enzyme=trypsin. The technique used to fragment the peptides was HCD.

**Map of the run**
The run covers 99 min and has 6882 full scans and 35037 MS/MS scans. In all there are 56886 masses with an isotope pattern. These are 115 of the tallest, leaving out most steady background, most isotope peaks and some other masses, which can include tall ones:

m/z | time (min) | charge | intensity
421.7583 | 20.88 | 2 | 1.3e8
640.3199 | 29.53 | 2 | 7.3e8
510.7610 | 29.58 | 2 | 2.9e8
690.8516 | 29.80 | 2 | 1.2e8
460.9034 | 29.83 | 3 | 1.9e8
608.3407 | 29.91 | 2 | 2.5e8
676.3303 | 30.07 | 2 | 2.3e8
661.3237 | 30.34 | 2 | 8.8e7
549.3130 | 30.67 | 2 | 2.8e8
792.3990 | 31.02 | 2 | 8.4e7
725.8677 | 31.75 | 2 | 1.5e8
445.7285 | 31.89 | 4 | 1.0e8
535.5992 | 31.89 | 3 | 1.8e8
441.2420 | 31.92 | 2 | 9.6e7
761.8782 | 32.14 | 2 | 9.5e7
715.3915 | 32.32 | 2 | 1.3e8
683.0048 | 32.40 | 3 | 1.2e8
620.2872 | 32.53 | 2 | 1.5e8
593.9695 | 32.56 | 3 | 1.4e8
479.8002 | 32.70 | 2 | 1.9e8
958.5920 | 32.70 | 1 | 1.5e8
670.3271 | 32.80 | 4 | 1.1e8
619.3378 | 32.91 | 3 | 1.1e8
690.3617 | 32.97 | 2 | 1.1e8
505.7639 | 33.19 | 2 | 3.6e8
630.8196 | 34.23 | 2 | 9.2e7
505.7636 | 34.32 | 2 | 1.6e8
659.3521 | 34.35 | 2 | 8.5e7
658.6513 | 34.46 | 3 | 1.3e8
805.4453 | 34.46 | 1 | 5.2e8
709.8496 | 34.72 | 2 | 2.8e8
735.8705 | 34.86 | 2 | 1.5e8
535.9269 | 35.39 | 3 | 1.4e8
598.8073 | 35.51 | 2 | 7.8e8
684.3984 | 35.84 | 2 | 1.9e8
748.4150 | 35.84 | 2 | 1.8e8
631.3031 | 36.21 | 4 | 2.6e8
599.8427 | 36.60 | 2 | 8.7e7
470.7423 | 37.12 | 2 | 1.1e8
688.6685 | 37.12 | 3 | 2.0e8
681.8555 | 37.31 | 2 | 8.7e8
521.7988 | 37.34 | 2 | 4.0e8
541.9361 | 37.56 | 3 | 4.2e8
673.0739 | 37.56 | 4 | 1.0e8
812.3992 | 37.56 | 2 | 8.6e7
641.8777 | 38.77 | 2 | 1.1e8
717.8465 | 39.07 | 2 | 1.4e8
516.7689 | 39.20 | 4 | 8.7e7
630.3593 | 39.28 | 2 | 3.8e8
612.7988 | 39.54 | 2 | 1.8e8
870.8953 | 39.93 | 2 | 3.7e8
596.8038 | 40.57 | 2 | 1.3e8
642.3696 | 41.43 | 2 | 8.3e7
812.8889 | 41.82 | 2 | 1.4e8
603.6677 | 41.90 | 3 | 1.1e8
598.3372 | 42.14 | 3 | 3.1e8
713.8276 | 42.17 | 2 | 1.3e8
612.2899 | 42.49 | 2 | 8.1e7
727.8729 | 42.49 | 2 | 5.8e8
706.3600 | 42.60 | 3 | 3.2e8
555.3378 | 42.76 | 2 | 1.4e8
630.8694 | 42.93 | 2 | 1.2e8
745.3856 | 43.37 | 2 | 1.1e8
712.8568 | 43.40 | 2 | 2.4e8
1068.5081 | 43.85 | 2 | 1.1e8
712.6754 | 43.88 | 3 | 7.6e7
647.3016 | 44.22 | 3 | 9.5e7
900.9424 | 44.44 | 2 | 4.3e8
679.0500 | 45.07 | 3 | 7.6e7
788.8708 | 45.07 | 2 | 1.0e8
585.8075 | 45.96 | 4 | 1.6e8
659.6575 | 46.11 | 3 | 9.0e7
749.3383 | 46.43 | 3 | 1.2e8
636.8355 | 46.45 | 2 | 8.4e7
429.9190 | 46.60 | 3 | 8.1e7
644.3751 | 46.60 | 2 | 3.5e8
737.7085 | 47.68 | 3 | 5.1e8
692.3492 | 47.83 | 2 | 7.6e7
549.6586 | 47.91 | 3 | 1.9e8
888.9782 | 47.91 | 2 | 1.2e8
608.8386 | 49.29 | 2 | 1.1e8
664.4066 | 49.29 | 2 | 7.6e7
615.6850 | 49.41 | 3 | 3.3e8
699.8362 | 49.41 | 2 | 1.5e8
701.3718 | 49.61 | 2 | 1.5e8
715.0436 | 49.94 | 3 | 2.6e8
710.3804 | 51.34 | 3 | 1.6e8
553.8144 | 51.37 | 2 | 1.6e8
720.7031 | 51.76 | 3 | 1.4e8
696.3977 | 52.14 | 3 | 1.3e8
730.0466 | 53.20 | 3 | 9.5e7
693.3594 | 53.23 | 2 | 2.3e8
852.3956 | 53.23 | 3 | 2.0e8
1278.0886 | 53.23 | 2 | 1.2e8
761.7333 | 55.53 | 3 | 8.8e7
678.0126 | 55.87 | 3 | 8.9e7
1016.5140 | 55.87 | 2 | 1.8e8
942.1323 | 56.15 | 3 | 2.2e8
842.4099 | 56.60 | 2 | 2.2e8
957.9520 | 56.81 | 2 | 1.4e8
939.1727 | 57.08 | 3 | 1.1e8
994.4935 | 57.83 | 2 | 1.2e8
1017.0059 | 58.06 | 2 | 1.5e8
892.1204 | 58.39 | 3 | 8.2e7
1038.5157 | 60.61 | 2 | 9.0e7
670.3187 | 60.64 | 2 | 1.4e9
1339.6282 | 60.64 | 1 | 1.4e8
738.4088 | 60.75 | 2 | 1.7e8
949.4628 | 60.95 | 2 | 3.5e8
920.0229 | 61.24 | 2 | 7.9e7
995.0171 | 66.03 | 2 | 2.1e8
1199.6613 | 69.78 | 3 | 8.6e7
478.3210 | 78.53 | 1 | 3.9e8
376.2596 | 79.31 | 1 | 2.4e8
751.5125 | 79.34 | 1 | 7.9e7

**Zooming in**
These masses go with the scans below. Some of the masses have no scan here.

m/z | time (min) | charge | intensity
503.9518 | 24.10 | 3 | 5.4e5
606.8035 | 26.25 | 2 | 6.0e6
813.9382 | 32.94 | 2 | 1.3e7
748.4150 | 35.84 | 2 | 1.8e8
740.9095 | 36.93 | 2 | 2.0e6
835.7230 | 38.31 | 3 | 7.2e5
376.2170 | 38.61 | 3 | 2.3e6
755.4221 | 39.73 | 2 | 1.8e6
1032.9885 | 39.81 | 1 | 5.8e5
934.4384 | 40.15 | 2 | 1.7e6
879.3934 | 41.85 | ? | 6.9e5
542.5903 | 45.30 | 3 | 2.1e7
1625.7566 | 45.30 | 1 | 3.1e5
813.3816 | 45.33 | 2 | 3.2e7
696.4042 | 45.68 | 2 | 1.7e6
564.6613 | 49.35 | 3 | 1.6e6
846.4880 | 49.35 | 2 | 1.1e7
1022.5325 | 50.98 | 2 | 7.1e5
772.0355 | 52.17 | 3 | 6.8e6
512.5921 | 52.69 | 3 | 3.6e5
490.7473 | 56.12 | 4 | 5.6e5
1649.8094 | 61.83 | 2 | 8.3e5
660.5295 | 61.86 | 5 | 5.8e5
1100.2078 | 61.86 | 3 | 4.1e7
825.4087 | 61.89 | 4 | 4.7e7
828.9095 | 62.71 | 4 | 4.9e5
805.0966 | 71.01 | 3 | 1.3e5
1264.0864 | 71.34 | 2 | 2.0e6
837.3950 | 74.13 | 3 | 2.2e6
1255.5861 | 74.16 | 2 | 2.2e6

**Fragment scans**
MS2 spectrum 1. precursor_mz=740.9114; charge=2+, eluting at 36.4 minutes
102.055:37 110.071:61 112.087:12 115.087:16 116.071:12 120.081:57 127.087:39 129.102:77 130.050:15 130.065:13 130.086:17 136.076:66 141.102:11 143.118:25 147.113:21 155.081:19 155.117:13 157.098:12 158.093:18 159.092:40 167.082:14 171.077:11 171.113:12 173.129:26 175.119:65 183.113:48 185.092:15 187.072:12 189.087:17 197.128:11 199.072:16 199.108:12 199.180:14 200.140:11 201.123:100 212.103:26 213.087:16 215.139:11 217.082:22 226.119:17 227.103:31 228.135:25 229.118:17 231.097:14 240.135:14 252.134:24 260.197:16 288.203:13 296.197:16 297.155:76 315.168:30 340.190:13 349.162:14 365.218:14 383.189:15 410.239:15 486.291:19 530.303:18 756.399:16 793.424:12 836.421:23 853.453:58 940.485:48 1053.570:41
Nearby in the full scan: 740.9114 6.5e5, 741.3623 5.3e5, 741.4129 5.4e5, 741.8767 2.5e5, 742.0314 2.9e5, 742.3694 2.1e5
Assignments:
mz,ion
175.119,y1
530.303,y4
756.399,y6
853.453,y7
940.485,y8
1053.570,y9
228.135,b3
315.168,b4
158.093,y1-17
836.421,y7-17
297.155,b4-18
410.239,b5-18
200.140,a3
383.189,PEK[Formyl] internal
102.055,E immonium
112.087,R-17 immonium
Interpretation: GGLSIISPPEK[Formyl]QAR
Confidence: high

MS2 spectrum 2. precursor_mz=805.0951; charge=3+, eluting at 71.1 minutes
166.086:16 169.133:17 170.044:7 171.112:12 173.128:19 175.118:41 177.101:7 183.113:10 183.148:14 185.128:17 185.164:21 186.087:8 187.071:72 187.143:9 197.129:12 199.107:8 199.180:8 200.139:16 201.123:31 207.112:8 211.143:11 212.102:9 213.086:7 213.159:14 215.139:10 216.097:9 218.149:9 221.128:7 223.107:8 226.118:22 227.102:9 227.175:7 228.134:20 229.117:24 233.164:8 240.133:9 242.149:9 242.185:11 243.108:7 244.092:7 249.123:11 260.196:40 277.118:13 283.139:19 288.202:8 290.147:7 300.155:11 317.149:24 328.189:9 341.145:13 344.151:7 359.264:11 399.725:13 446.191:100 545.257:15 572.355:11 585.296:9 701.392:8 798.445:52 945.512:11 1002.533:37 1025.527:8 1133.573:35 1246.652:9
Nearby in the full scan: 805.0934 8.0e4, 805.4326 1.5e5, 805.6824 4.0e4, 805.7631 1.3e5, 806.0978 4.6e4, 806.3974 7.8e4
Assignments:
mz,ion
175.118,y1
288.202,y2
572.355,y5
701.392,y6
798.445,y7
399.725,y7^2
945.512,y8
1002.533,y9
1133.573,y10
1246.652,y11
216.097,b3
585.296,b7
341.145,PEN internal
Interpretation: GASGQALQNLNLIMGFPENLGLR
Confidence: very high

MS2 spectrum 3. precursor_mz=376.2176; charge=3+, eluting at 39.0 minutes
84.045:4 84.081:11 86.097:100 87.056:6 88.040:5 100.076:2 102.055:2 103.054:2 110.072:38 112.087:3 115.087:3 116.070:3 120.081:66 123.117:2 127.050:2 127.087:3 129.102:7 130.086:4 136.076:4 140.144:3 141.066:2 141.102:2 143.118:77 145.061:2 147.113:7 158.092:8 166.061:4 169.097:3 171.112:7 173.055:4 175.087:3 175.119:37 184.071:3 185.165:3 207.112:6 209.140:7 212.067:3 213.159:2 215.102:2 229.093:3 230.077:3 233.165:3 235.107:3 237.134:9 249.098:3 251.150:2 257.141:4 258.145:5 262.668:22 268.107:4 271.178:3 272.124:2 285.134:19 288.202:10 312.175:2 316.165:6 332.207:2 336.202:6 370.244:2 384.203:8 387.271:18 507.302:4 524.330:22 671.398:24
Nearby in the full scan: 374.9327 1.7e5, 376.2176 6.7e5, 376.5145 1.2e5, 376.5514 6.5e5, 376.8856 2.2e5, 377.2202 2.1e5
Assignments:
mz,ion
175.119,y1
288.202,y2
387.271,y3
524.330,y4
262.668,y4^2
671.398,y5
336.202,y5^2
171.112,b2
158.092,y1-17
271.178,y2-17
370.244,y3-17
507.302,y4-17
143.118,a2
258.145,a3
145.061,DG-28 internal
173.055,DG internal
185.165,VL-28 internal
209.140,HV-28 internal
213.159,VL internal
215.102,VD internal
237.134,HV internal
257.141,FH-28 internal
272.124,VDG internal
285.134,FH internal
384.203,FHV internal
86.097,L/I immonium
88.040,D immonium
110.072,H immonium
112.087,R-17 immonium
120.081,F immonium
Interpretation: AVDGIFHVLR
Confidence: very high

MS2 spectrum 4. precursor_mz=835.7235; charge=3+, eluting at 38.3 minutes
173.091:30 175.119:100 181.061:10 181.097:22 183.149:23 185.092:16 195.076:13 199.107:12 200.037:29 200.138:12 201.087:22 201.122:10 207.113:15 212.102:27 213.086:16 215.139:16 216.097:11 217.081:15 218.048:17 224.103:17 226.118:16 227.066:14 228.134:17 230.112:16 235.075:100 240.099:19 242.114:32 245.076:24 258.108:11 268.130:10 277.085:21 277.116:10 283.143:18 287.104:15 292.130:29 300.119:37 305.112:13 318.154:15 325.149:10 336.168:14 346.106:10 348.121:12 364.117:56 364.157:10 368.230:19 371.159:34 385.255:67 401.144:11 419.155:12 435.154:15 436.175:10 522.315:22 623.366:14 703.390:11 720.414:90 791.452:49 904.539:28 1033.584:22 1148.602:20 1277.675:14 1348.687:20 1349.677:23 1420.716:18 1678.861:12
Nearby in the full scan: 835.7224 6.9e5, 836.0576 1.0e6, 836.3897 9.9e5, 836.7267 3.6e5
Assignments:
mz,ion
175.119,y1
385.255,y3
522.315,y4
623.366,y5
720.414,y6
791.452,y7
904.539,y8
1033.584,y9
1148.602,y10
1348.687,y12
235.075,b2
364.117,b3
435.154,b4
368.230,y3-17
703.390,y6-17
300.119,b3-64
346.106,b3-18
371.159,b4-64
173.091,TA internal
181.097,PT-18 internal
199.107,PT internal
201.087,EA internal
212.102,QT-18 internal
217.081,ED-28 internal
227.066,ED-18 internal
230.112,QT internal
245.076,ED internal
277.085,M[Oxidation]E internal
292.130,YQ internal
318.154,PTH-18 internal
336.168,PTH internal
348.121,M[Oxidation]EA internal
Interpretation: SM[Oxidation]EAYQTASTAAEDELAPTHPIR
Confidence: very high

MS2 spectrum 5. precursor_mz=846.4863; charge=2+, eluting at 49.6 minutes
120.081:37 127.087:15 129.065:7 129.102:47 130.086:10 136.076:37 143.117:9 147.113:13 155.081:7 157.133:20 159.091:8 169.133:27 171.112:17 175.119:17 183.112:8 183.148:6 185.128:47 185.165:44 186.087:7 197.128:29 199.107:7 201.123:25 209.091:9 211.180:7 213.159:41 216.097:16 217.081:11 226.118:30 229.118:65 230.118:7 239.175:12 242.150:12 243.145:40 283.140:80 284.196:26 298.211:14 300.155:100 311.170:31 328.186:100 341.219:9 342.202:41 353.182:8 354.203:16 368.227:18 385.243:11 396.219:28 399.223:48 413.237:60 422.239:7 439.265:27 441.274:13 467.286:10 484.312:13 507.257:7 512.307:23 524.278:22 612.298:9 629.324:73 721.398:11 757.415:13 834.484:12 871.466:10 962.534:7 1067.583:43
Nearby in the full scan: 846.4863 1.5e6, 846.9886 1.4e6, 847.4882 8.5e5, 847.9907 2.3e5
Assignments:
mz,ion
629.324,y6
757.415,y7
871.466,y8
1067.583,y10
213.159,b2
328.186,b3
441.274,b4
512.307,b5
216.097,y2-18
217.081,y2-17
612.298,y6-17
185.165,a2
484.312,a5
283.140,PGQ internal
298.211,LAI internal
300.155,DLA internal
311.170,PVN internal
342.202,LDL internal
413.237,LDLA internal
439.265,PVNK internal
Interpretation: VLDLAIPVNKPGQLQS
Confidence: very high

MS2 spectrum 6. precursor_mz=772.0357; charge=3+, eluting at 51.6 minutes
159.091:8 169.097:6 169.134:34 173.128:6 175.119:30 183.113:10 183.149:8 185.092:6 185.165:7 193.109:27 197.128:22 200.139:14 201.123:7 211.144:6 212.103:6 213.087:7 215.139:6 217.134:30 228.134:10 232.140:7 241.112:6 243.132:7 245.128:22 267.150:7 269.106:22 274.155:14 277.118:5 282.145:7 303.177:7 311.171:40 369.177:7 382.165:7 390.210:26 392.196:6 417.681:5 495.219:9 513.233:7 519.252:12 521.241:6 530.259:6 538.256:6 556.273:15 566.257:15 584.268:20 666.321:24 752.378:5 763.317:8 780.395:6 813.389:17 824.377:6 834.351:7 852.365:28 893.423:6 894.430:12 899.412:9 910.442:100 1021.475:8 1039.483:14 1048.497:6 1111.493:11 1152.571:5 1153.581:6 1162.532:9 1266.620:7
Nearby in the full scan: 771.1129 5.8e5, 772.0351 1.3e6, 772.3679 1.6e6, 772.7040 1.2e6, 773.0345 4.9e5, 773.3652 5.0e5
Assignments:
mz,ion
175.119,y1
232.140,y2
303.177,y3
390.210,y4
519.252,y5
666.321,y6
813.389,y7
910.442,y8
1039.483,y9
1152.571,y10
1266.620,y11
269.106,b2
852.365,b9
1048.497,b11
1162.532,b12
893.423,y8-17
1021.475,y9-18
763.317,b8-18
382.165,b8-18^2
834.351,b9-18
417.681,b9-18^2
241.112,a2
824.377,a9
169.097,AP internal
169.134,PV-28 internal
185.092,PS internal
197.128,PV internal
200.139,NL-28 internal
215.139,LE-28 internal
217.134,PF-28 internal
228.134,NL internal
243.132,LE internal
245.128,PF internal
277.118,FE internal
282.145,PPS internal
311.171,PVN internal
369.177,PPSS internal
392.196,PFF internal
513.233,PPSSGS internal
521.241,EPFF internal
1153.581,y10 13C
Interpretation: HMPPSSGSAPVNLEPFFESAGR
Confidence: very high

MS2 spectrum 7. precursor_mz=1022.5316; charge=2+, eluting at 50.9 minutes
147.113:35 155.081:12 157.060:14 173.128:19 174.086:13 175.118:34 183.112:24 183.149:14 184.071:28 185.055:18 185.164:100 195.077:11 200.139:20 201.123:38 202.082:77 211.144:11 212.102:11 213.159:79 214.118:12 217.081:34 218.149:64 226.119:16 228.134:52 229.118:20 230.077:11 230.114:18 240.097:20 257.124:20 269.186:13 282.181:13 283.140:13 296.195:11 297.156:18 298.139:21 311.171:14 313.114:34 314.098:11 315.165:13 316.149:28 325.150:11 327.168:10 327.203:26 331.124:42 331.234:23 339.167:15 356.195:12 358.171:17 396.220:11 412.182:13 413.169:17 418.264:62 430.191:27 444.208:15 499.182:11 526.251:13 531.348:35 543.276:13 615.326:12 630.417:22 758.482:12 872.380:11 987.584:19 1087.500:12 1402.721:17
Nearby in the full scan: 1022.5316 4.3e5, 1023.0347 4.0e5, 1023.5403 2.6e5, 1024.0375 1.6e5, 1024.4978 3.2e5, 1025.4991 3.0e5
Assignments:
mz,ion
147.113,y1
218.149,y2
331.234,y3
418.264,y4
531.348,y5
630.417,y6
758.482,y7
987.584,y9
1402.721,y13
213.159,b2
327.203,b3
543.276,b5
200.139,y2-18
201.123,y2-17
396.220,b4-18
526.251,b5-17
185.164,a2
297.156,LNS-18 internal
298.139,SEV-18 internal
313.114,NSE-18 internal
315.165,LNS internal
316.149,SEV internal
331.124,NSE internal
356.195,QQV internal
358.171,TQQ internal
430.191,NSEV internal
444.208,LNSE internal
Interpretation: VLNSEVNDDATQQVLSLAK
Confidence: very high

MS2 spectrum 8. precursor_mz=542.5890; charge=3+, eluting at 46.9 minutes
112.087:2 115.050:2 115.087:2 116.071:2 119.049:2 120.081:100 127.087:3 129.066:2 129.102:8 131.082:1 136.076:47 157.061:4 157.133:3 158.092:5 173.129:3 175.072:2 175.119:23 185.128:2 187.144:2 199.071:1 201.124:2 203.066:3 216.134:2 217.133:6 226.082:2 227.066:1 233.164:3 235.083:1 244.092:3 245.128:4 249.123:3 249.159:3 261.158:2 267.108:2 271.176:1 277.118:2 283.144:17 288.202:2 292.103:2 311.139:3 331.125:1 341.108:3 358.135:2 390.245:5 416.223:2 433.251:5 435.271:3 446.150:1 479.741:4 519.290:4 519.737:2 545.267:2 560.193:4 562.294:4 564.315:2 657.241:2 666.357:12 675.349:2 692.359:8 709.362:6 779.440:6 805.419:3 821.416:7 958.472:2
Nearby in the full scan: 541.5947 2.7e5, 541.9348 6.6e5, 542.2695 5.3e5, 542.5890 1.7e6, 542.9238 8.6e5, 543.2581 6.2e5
Assignments:
mz,ion
175.119,y1
433.251,y3
562.294,y4
709.362,y5
203.066,b2
331.125,b3
446.150,b4
560.193,b5
657.241,b6
158.092,y1-17
416.223,y3-17
545.267,y4-17
805.419,y6-17
175.072,a2
217.133,PF-28 internal
233.164,FI-28 internal
244.092,DQ internal
245.128,PF internal
249.123,FE-28 internal
261.158,FI internal
277.118,FE internal
358.135,QDN internal
112.087,R-17 immonium
120.081,F immonium
Interpretation: SDQDNPFIFESK[Carbamyl]R
Confidence: high

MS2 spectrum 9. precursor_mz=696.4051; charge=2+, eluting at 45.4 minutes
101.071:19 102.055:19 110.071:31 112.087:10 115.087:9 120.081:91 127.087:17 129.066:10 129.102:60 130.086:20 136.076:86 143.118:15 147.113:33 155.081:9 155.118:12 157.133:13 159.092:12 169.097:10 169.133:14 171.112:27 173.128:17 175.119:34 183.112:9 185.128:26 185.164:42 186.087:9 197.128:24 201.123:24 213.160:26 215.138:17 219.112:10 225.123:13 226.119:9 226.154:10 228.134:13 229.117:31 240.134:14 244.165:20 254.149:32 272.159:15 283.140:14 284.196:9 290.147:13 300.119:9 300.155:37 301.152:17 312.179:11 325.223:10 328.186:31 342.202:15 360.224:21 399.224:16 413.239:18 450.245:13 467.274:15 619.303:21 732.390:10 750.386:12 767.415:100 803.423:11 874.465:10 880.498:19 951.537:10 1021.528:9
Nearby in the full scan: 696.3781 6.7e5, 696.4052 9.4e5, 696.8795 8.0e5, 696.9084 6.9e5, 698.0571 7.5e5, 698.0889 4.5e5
Assignments:
mz,ion
301.152,y3
767.415,y7
880.498,y8
951.537,y9
213.160,b2
328.186,b3
129.066,y1-18
186.087,y2-18
283.140,y3-18
750.386,y7-17
185.164,a2
101.071,Q immonium
112.087,R-17 immonium
Interpretation: VLDLAIPVNRPGQ
Confidence: low
Could also be: VLDLALPVNRPGQ (low)
The I/L forms fit the peaks equally well.

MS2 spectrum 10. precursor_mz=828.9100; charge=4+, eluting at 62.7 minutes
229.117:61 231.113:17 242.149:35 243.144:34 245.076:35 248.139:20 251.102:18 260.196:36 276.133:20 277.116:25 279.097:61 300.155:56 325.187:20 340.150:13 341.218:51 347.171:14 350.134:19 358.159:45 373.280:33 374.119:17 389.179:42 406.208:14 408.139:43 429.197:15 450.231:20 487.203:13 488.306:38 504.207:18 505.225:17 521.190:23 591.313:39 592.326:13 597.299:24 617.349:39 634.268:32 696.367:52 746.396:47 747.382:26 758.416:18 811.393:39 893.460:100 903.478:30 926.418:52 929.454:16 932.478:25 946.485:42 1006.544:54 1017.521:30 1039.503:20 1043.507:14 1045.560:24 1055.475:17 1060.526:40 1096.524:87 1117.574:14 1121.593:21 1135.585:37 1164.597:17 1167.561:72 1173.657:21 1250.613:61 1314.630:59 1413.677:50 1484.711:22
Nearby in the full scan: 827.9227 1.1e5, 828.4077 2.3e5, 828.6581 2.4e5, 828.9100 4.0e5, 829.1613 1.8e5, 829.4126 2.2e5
Assignments:
mz,ion
903.478,y7
1017.521,y8
229.117,b2
300.155,b3
Interpretation: LDALE[Carbamidomethyl]PDNRIESEGGLIETWNPNNKQFR
Confidence: very low
Could also be: LDALEPDNRIE[Carbamidomethyl]SEGGLIETWNPNNKQFR (very low); LDALEPDNRIESE[Carbamidomethyl]GGLIETWNPNNKQFR (very low); LDALEPD[Carbamidomethyl]NRIESEGGLIETWNPNNKQFR (very low)
The doubt is over which residue is modified.

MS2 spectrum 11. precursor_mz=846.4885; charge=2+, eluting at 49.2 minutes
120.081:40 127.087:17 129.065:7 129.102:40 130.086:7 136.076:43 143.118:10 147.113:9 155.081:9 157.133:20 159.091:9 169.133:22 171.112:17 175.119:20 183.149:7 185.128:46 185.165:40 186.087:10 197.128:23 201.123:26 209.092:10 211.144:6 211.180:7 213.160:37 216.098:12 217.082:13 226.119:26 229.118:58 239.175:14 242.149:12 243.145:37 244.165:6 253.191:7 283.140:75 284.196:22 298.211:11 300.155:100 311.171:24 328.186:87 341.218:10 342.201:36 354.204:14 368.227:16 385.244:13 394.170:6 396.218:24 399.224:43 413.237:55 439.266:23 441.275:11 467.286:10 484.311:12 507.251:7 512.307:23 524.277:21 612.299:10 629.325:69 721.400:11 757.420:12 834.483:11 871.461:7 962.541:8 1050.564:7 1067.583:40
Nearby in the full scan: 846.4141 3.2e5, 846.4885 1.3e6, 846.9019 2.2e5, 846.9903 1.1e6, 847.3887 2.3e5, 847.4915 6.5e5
Same precursor as scan 5 and at about the same time. Recurring here: that scan's b2, b3, b4, b5, y6, y7, y8 and y10.
Assignments:
mz,ion
629.325,y6
757.420,y7
871.461,y8
1067.583,y10
213.160,b2
328.186,b3
441.275,b4
512.307,b5
216.098,y2-18
217.082,y2-17
612.299,y6-17
1050.564,y10-17
185.165,a2
484.311,a5
283.140,PGQ internal
298.211,LAI internal
300.155,DLA internal
311.171,PVN internal
342.201,LDL internal
413.237,LDLA internal
439.266,PVNK internal
Interpretation: VLDLAIPVNKPGQLQS
Confidence: very high

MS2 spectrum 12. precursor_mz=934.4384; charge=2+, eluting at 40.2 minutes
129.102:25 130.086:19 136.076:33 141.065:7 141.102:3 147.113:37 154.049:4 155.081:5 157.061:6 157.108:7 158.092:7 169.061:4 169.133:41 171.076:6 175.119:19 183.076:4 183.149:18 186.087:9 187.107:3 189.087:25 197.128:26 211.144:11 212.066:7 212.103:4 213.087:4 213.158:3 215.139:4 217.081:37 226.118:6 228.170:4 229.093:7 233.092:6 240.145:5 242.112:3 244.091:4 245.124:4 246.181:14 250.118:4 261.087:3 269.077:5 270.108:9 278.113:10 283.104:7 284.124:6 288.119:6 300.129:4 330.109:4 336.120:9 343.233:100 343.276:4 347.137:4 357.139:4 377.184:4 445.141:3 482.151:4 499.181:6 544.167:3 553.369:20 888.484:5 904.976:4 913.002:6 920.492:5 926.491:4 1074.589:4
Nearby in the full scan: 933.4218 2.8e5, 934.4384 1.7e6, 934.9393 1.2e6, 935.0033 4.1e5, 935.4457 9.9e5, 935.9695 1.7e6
Assignments:
mz,ion
147.113,y1
246.181,y2
343.233,y3
553.369,y5
888.484,y8
1074.589,y10
217.081,b2
288.119,b3
129.102,y1-18
130.086,y1-17
228.170,y2-18
270.108,b3-18
499.181,b5-17
189.087,a2
158.092,AN-28 internal
169.133,PV-28 internal
183.149,PI-28 internal
186.087,AN internal
187.107,SV internal
197.128,PV internal
211.144,PI internal
213.087,DP internal
229.093,NN internal
250.118,NY-28 internal
278.113,NY internal
300.129,ANN internal
336.120,YGD internal
136.076,Y immonium
Interpretation: SEANNYDSVYGDPIPVK
Confidence: very high

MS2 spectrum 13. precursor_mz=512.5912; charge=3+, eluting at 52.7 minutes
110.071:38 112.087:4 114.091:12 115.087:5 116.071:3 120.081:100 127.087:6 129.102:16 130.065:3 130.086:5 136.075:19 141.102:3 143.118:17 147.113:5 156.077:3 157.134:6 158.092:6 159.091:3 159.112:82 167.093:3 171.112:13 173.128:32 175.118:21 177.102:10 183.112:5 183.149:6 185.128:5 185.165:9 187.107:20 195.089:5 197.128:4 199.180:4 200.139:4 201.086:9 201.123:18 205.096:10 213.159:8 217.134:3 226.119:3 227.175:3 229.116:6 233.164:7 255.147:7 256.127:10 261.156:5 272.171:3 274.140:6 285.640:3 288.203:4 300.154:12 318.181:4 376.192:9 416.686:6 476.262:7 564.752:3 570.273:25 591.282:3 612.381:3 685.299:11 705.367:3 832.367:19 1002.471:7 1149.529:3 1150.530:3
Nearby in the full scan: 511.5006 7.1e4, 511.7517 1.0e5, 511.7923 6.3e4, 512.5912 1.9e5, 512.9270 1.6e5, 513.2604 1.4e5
Assignments:
mz,ion
175.118,y1
376.192,y4
570.273,y6
285.640,y6^2
685.299,y7
832.367,y8
416.686,y8^2
1002.471,y10
1149.529,y11
187.107,b2
274.140,b3
158.092,y1-17
256.127,b3-18
159.112,a2
143.118,GI-28 internal
167.093,GH-28 internal
171.112,GI internal
173.128,SL-28 internal
177.102,FG-28 internal
183.112,SL-18 internal
195.089,GH internal
201.123,SL internal
205.096,FG internal
318.181,LFG internal
110.071,H immonium
112.087,R-17 immonium
120.081,F immonium
1150.530,y11 13C
Interpretation: SVSLFGIFDGHGGSR
Confidence: very high

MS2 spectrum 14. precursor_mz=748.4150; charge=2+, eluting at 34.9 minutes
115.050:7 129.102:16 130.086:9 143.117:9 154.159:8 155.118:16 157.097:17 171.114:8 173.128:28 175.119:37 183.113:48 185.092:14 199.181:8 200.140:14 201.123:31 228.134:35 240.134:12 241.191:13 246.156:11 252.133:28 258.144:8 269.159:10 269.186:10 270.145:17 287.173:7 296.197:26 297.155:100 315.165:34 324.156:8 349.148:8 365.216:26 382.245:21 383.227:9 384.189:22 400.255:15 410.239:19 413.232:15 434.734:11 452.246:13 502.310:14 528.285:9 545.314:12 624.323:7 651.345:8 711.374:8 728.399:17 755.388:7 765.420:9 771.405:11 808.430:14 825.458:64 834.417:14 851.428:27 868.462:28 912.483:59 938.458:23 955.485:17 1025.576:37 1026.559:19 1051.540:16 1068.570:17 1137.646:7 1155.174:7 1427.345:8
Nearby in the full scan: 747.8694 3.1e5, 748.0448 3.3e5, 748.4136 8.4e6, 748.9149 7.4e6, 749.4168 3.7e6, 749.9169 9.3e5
Compared with scan 1, the neutral mass is about 15.01 Da heavier. Shared peaks include scan 1's b3, b4 and y1. Shifted by that mass: that scan's y4 to 545.314, y6 to 771.405, y7 to 868.462, y8 to 955.485, y9 to 1068.570.
Assignments:
mz,ion
175.119,y1
246.156,y2
545.314,y4
771.405,y6
868.462,y7
434.734,y7^2
955.485,y8
1068.570,y9
115.050,b2
228.134,b3
315.165,b4
528.285,y4-17
851.428,y7-17
938.458,y8-17
1051.540,y9-17
297.155,b4-18
410.239,b5-18
200.140,a3
287.173,a4
240.134,GLS-18 internal
258.144,GLS internal
324.156,PPE internal
Interpretation: GGLSIISPPEK[Carbamyl]QAR
Confidence: low

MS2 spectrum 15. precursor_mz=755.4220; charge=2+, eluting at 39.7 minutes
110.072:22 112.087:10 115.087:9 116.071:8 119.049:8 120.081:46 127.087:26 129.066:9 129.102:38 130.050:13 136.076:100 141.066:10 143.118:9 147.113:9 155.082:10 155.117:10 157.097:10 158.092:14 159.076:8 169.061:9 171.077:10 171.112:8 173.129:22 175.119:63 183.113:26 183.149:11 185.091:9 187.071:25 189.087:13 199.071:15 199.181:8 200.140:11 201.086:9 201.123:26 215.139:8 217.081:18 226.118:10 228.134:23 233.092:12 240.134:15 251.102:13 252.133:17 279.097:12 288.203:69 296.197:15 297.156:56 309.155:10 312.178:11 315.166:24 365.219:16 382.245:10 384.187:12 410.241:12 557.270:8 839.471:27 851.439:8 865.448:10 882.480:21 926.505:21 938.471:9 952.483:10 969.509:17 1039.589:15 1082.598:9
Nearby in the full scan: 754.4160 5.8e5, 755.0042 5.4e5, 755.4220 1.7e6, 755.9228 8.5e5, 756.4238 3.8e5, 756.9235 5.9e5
Assignments:
mz,ion
175.119,y1
882.480,y7
969.509,y8
1082.598,y9
228.134,b3
315.166,b4
158.092,y1-17
865.448,y7-17
952.483,y8-17
297.156,b4-18
410.241,b5-18
200.140,a3
112.087,R-17 immonium
Interpretation: GGLSIISPPEK[Carbamidomethyl]QAR
Confidence: very low
Could also be: GGLSIISPPE[Carbamidomethyl]KQAR (very low)
The doubt is over which residue is modified.

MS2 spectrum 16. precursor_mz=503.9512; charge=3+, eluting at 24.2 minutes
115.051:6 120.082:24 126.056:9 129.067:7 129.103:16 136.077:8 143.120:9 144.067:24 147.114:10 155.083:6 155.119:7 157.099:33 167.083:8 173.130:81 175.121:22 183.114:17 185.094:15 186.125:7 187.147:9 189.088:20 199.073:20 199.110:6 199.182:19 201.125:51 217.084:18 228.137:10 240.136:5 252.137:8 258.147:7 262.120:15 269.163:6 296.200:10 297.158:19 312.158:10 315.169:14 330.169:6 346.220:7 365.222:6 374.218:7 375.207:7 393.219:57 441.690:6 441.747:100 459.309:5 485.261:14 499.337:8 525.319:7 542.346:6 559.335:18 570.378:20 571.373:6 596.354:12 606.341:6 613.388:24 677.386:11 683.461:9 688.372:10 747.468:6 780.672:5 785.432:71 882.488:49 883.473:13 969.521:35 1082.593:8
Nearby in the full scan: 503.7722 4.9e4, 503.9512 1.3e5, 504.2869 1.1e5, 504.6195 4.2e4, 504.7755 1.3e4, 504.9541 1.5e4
Against scan 1, this peptide measures about 29.02 Da heavier. Recurring here: scan 1's b3, b4 and y1. Shifted by that mass: scan 1's y4 to 559.335, y6 to 785.432, y7 to 882.488, y8 to 969.521, y9 to 1082.593.
Assignments:
mz,ion
175.121,y1
374.218,y3
559.335,y4
688.372,y5
785.432,y6
393.219,y6^2
882.488,y7
441.747,y7^2
969.521,y8
485.261,y8^2
1082.593,y9
115.051,b2
228.137,b3
315.169,b4
297.158,b4-18
157.099,SP-28 internal
167.083,SP-18 internal
173.130,LS-28 internal
183.114,LS-18 internal
185.094,SP internal
201.125,LS internal
240.136,GLS-18 internal
258.147,GLS internal
Interpretation: GGLSIISPPEK[Carbamidomethyl]QAR
Confidence: high

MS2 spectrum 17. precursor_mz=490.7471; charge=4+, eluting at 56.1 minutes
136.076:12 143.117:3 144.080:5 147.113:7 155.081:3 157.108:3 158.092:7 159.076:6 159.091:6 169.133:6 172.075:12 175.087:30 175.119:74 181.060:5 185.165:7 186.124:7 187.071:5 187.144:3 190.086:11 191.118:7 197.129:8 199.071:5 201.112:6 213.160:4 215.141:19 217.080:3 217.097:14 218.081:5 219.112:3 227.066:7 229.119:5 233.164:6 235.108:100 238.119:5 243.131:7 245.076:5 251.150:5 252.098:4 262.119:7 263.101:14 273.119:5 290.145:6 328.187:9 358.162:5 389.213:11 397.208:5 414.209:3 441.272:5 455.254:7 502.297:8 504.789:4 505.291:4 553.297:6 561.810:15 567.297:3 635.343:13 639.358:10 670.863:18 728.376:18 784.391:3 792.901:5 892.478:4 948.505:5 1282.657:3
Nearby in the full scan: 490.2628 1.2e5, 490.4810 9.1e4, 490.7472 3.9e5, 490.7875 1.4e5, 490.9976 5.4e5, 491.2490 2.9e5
Assignments:
mz,ion
175.119,y1
290.145,y2
389.213,y3
502.297,y4
639.358,y5
455.254,y7^2
504.789,y8^2
561.810,y9^2
635.343,y10^2
670.863,y11^2
728.376,y12^2
792.901,y13^2
263.101,b2
157.108,y1-18
158.092,y1-17
273.119,y2-17
892.478,y7-17
553.297,y9-17^2
784.391,y13-17^2
235.108,a2
159.076,DA-28 internal
185.165,IV-28 internal
187.071,DA internal
191.118,AF-28 internal
213.160,IV internal
217.080,ED-28 internal
219.112,AF internal
227.066,ED-18 internal
245.076,ED internal
251.150,HI internal
262.119,FN internal
328.187,IVD internal
358.162,LED internal
505.291,y8^2 13C
Interpretation: DFLEDAFNVNRHIVDR
Confidence: very high

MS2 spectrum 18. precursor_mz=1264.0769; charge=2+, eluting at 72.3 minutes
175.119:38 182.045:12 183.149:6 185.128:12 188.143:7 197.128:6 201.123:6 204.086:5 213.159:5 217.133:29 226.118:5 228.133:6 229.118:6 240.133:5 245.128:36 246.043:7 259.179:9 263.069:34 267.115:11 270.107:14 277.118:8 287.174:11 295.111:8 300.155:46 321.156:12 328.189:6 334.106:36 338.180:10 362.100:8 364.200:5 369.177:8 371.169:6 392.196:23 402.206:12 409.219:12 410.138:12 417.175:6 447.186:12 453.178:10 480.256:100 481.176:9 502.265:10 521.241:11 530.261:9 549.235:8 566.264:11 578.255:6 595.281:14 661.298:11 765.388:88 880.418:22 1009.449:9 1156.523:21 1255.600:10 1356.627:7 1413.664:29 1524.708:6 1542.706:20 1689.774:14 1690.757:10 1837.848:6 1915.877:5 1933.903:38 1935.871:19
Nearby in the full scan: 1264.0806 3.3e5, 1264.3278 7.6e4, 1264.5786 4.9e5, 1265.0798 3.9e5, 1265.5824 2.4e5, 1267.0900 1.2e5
Assignments:
mz,ion
175.119,y1
338.180,y2
409.219,y3
480.256,y4
595.281,y5
765.388,y7
880.418,y8
1009.449,y9
1156.523,y10
1255.600,y11
1413.664,y13
1542.706,y14
1689.774,y15
1933.903,y17
185.128,b2
300.155,b3
447.186,b4
321.156,y2-17
392.196,y3-17
578.255,y5-17
1524.708,y14-18
530.261,b5-64
201.123,TV internal
217.133,FP-28 internal
229.118,ID internal
245.128,FP internal
263.069,DM[Oxidation] internal
267.115,M[Oxidation]F-28 internal
277.118,FE internal
295.111,M[Oxidation]F internal
334.106,ADM[Oxidation] internal
410.138,DM[Oxidation]F internal
481.176,ADM[Oxidation]F internal
521.241,PFFE internal
Interpretation: IADM[Oxidation]FPFFEGTVFEN[Deamidated]GIDAAYR
Confidence: very high

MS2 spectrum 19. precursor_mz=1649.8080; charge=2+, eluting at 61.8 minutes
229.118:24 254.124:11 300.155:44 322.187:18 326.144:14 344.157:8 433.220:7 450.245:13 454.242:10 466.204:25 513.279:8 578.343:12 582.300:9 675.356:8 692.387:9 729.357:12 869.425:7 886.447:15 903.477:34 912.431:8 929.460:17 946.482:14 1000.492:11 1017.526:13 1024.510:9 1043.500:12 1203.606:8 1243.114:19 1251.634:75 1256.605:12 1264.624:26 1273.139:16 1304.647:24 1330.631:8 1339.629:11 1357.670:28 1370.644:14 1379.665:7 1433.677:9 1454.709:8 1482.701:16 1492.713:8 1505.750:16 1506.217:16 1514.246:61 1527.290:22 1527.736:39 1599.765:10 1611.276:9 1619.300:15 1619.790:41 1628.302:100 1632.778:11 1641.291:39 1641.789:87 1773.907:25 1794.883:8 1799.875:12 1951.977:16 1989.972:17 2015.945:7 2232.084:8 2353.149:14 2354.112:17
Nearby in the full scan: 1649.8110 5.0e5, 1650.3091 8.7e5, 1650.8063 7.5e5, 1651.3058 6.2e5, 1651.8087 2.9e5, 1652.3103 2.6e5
Assignments: -
Interpretation: no peptide assigned

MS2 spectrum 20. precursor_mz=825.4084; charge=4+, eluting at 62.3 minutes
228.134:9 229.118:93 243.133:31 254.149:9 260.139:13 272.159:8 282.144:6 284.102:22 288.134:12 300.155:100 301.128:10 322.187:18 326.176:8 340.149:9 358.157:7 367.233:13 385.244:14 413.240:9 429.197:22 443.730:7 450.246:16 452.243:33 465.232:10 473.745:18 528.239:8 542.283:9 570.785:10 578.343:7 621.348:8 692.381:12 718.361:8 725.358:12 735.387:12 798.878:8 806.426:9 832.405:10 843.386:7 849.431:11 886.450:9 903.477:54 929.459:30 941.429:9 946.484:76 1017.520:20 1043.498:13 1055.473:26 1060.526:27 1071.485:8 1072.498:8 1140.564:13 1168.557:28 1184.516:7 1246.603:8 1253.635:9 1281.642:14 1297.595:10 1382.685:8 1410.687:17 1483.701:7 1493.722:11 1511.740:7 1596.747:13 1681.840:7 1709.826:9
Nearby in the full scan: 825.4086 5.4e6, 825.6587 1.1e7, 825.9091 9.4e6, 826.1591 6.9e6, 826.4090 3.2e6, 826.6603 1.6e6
Assignments:
mz,ion
322.187,y2
450.246,y3
621.348,y4
735.387,y5
849.431,y6
946.484,y7
473.745,y7^2
1060.526,y8
1246.603,y9
229.118,b2
300.155,b3
413.240,b4
542.283,b5
1596.747,b15
798.878,b15^2
1709.826,b16
718.361,y5-17
832.405,y6-17
929.459,y7-17
465.232,y7-17^2
1043.498,y8-17
282.144,b3-18
1168.557,b21-17^2
272.159,a3
385.244,a4
1681.840,a16
228.134,GGL internal
243.133,LE internal
260.139,TW-28 internal
288.134,TW internal
301.128,WN internal
429.197,DALE internal
725.358,PDNRIE internal
Interpretation: LDALEPDNRIESEGGLIETWNPNNK[Carbamyl]QFR
Confidence: high

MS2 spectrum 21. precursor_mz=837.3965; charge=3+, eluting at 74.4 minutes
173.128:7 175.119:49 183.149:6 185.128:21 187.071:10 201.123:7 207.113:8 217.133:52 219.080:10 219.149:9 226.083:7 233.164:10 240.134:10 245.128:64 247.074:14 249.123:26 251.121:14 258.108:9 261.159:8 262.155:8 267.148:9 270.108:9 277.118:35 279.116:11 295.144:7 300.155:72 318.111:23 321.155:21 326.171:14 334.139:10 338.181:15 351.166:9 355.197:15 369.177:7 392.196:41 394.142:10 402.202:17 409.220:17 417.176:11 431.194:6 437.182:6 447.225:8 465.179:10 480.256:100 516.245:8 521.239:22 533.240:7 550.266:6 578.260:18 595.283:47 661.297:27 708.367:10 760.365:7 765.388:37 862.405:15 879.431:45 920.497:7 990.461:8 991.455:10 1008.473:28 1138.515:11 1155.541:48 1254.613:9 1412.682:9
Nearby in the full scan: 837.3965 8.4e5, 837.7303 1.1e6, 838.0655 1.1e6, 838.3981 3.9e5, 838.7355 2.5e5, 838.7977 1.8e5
Relative to scan 18, this peptide measures about 16.97 Da lighter. The peaks in common include that scan's b2, b3, y1, y2, y3, y4, y5 and y7.
Assignments:
mz,ion
175.119,y1
338.181,y2
409.220,y3
480.256,y4
595.283,y5
708.367,y6
765.388,y7
879.431,y8
1008.473,y9
1155.541,y10
1254.613,y11
1412.682,y13
185.128,b2
300.155,b3
431.194,b4
578.260,b5
321.155,y2-17
392.196,y3-17
862.405,y8-17
990.461,y9-18
991.455,y9-17
1138.515,y10-17
550.266,a5
173.128,TV-28 internal
187.071,AD internal
201.123,TV internal
217.133,FP-28 internal
219.080,DM-28 internal
245.128,FP internal
247.074,DM internal
249.123,FE-28 internal
251.121,MF-28 internal
258.108,DAA internal
267.148,FF-28 internal
277.118,FE internal
279.116,MF internal
295.144,FF internal
318.111,ADM internal
334.139,FEG internal
394.142,DMF internal
465.179,ADMF internal
521.239,PFFE internal
Interpretation: IADMFPFFEGTVFENGIDAAYR
Confidence: very high

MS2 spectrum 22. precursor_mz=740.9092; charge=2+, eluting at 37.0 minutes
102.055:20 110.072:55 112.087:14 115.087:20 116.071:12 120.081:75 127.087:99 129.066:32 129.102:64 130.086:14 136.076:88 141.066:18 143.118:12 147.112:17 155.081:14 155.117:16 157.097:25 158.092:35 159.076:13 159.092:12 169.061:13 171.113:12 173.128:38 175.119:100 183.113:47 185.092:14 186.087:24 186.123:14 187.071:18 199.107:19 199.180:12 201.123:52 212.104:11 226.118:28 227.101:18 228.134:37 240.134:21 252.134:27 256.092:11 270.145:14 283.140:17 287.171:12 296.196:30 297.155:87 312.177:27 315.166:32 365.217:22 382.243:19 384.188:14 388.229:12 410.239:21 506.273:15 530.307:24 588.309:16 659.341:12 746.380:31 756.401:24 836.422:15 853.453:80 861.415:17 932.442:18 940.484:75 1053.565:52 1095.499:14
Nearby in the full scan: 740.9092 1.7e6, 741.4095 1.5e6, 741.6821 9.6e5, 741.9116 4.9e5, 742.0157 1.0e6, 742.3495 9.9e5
Same precursor as scan 1. Shared peaks include scan 1's b3, b4, y1, y4, y6, y7, y8 and y9.
Assignments:
mz,ion
175.119,y1
530.307,y4
659.341,y5
756.401,y6
853.453,y7
940.484,y8
1053.565,y9
228.134,b3
315.166,b4
158.092,y1-17
836.422,y7-17
297.155,b4-18
410.239,b5-18
287.171,a4
102.055,E immonium
112.087,R-17 immonium
Interpretation: GGLSIISPPEK[Formyl]QAR
Confidence: high

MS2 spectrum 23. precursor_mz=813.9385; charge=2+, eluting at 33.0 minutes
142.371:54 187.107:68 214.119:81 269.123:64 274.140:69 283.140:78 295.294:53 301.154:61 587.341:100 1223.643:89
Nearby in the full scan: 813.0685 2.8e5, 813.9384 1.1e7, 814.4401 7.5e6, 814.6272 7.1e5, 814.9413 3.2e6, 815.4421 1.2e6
Assignments:
mz,ion
587.341,y5
214.119,b2
301.154,b3
283.140,b3-18
187.107,SV internal
269.123,PNG internal
274.140,SVS internal
Interpretation: VNSVSPNGLATPLTEK
Confidence: low

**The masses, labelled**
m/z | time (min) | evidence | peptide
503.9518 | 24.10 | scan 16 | GGLSIISPPEK[Carbamidomethyl]QAR
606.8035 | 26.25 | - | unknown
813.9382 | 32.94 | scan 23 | VNSVSPNGLATPLTEK (uncertain)
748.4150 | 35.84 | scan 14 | GGLSIISPPEK[Carbamyl]QAR (uncertain)
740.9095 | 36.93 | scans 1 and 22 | GGLSIISPPEK[Formyl]QAR
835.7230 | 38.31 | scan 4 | SM[Oxidation]EAYQTASTAAEDELAPTHPIR
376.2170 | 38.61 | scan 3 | AVDGIFHVLR
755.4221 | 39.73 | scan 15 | GGLSIISPPEK[Carbamidomethyl]QAR (only a guess)
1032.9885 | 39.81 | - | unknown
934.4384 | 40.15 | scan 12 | SEANNYDSVYGDPIPVK
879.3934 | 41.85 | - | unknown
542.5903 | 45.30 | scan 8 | SDQDNPFIFESK[Carbamyl]R
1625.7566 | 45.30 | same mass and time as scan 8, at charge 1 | SDQDNPFIFESK[Carbamyl]R
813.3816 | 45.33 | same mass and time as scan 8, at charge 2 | SDQDNPFIFESK[Carbamyl]R
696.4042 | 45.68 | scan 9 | VLDLAIPVNRPGQ (I or L uncertain)
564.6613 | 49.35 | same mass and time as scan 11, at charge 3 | VLDLAIPVNKPGQLQS
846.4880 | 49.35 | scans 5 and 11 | VLDLAIPVNKPGQLQS
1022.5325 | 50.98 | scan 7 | VLNSEVNDDATQQVLSLAK
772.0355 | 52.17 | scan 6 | HMPPSSGSAPVNLEPFFESAGR
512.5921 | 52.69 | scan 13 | SVSLFGIFDGHGGSR
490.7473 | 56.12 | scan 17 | DFLEDAFNVNRHIVDR
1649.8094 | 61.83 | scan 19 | unknown
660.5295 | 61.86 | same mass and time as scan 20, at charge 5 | LDALEPDNRIESEGGLIETWNPNNK[Carbamyl]QFR
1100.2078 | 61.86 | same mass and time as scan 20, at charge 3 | LDALEPDNRIESEGGLIETWNPNNK[Carbamyl]QFR
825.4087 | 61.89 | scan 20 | LDALEPDNRIESEGGLIETWNPNNK[Carbamyl]QFR
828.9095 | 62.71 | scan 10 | LDALE[Carbamidomethyl]PDNRIESEGGLIETWNPNNKQFR (only a guess)
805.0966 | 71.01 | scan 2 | GASGQALQNLNLIMGFPENLGLR
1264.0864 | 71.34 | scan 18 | IADM[Oxidation]FPFFEGTVFEN[Deamidated]GIDAAYR
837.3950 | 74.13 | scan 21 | IADMFPFFEGTVFENGIDAAYR
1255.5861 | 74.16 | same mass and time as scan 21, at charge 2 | IADMFPFFEGTVFENGIDAAYR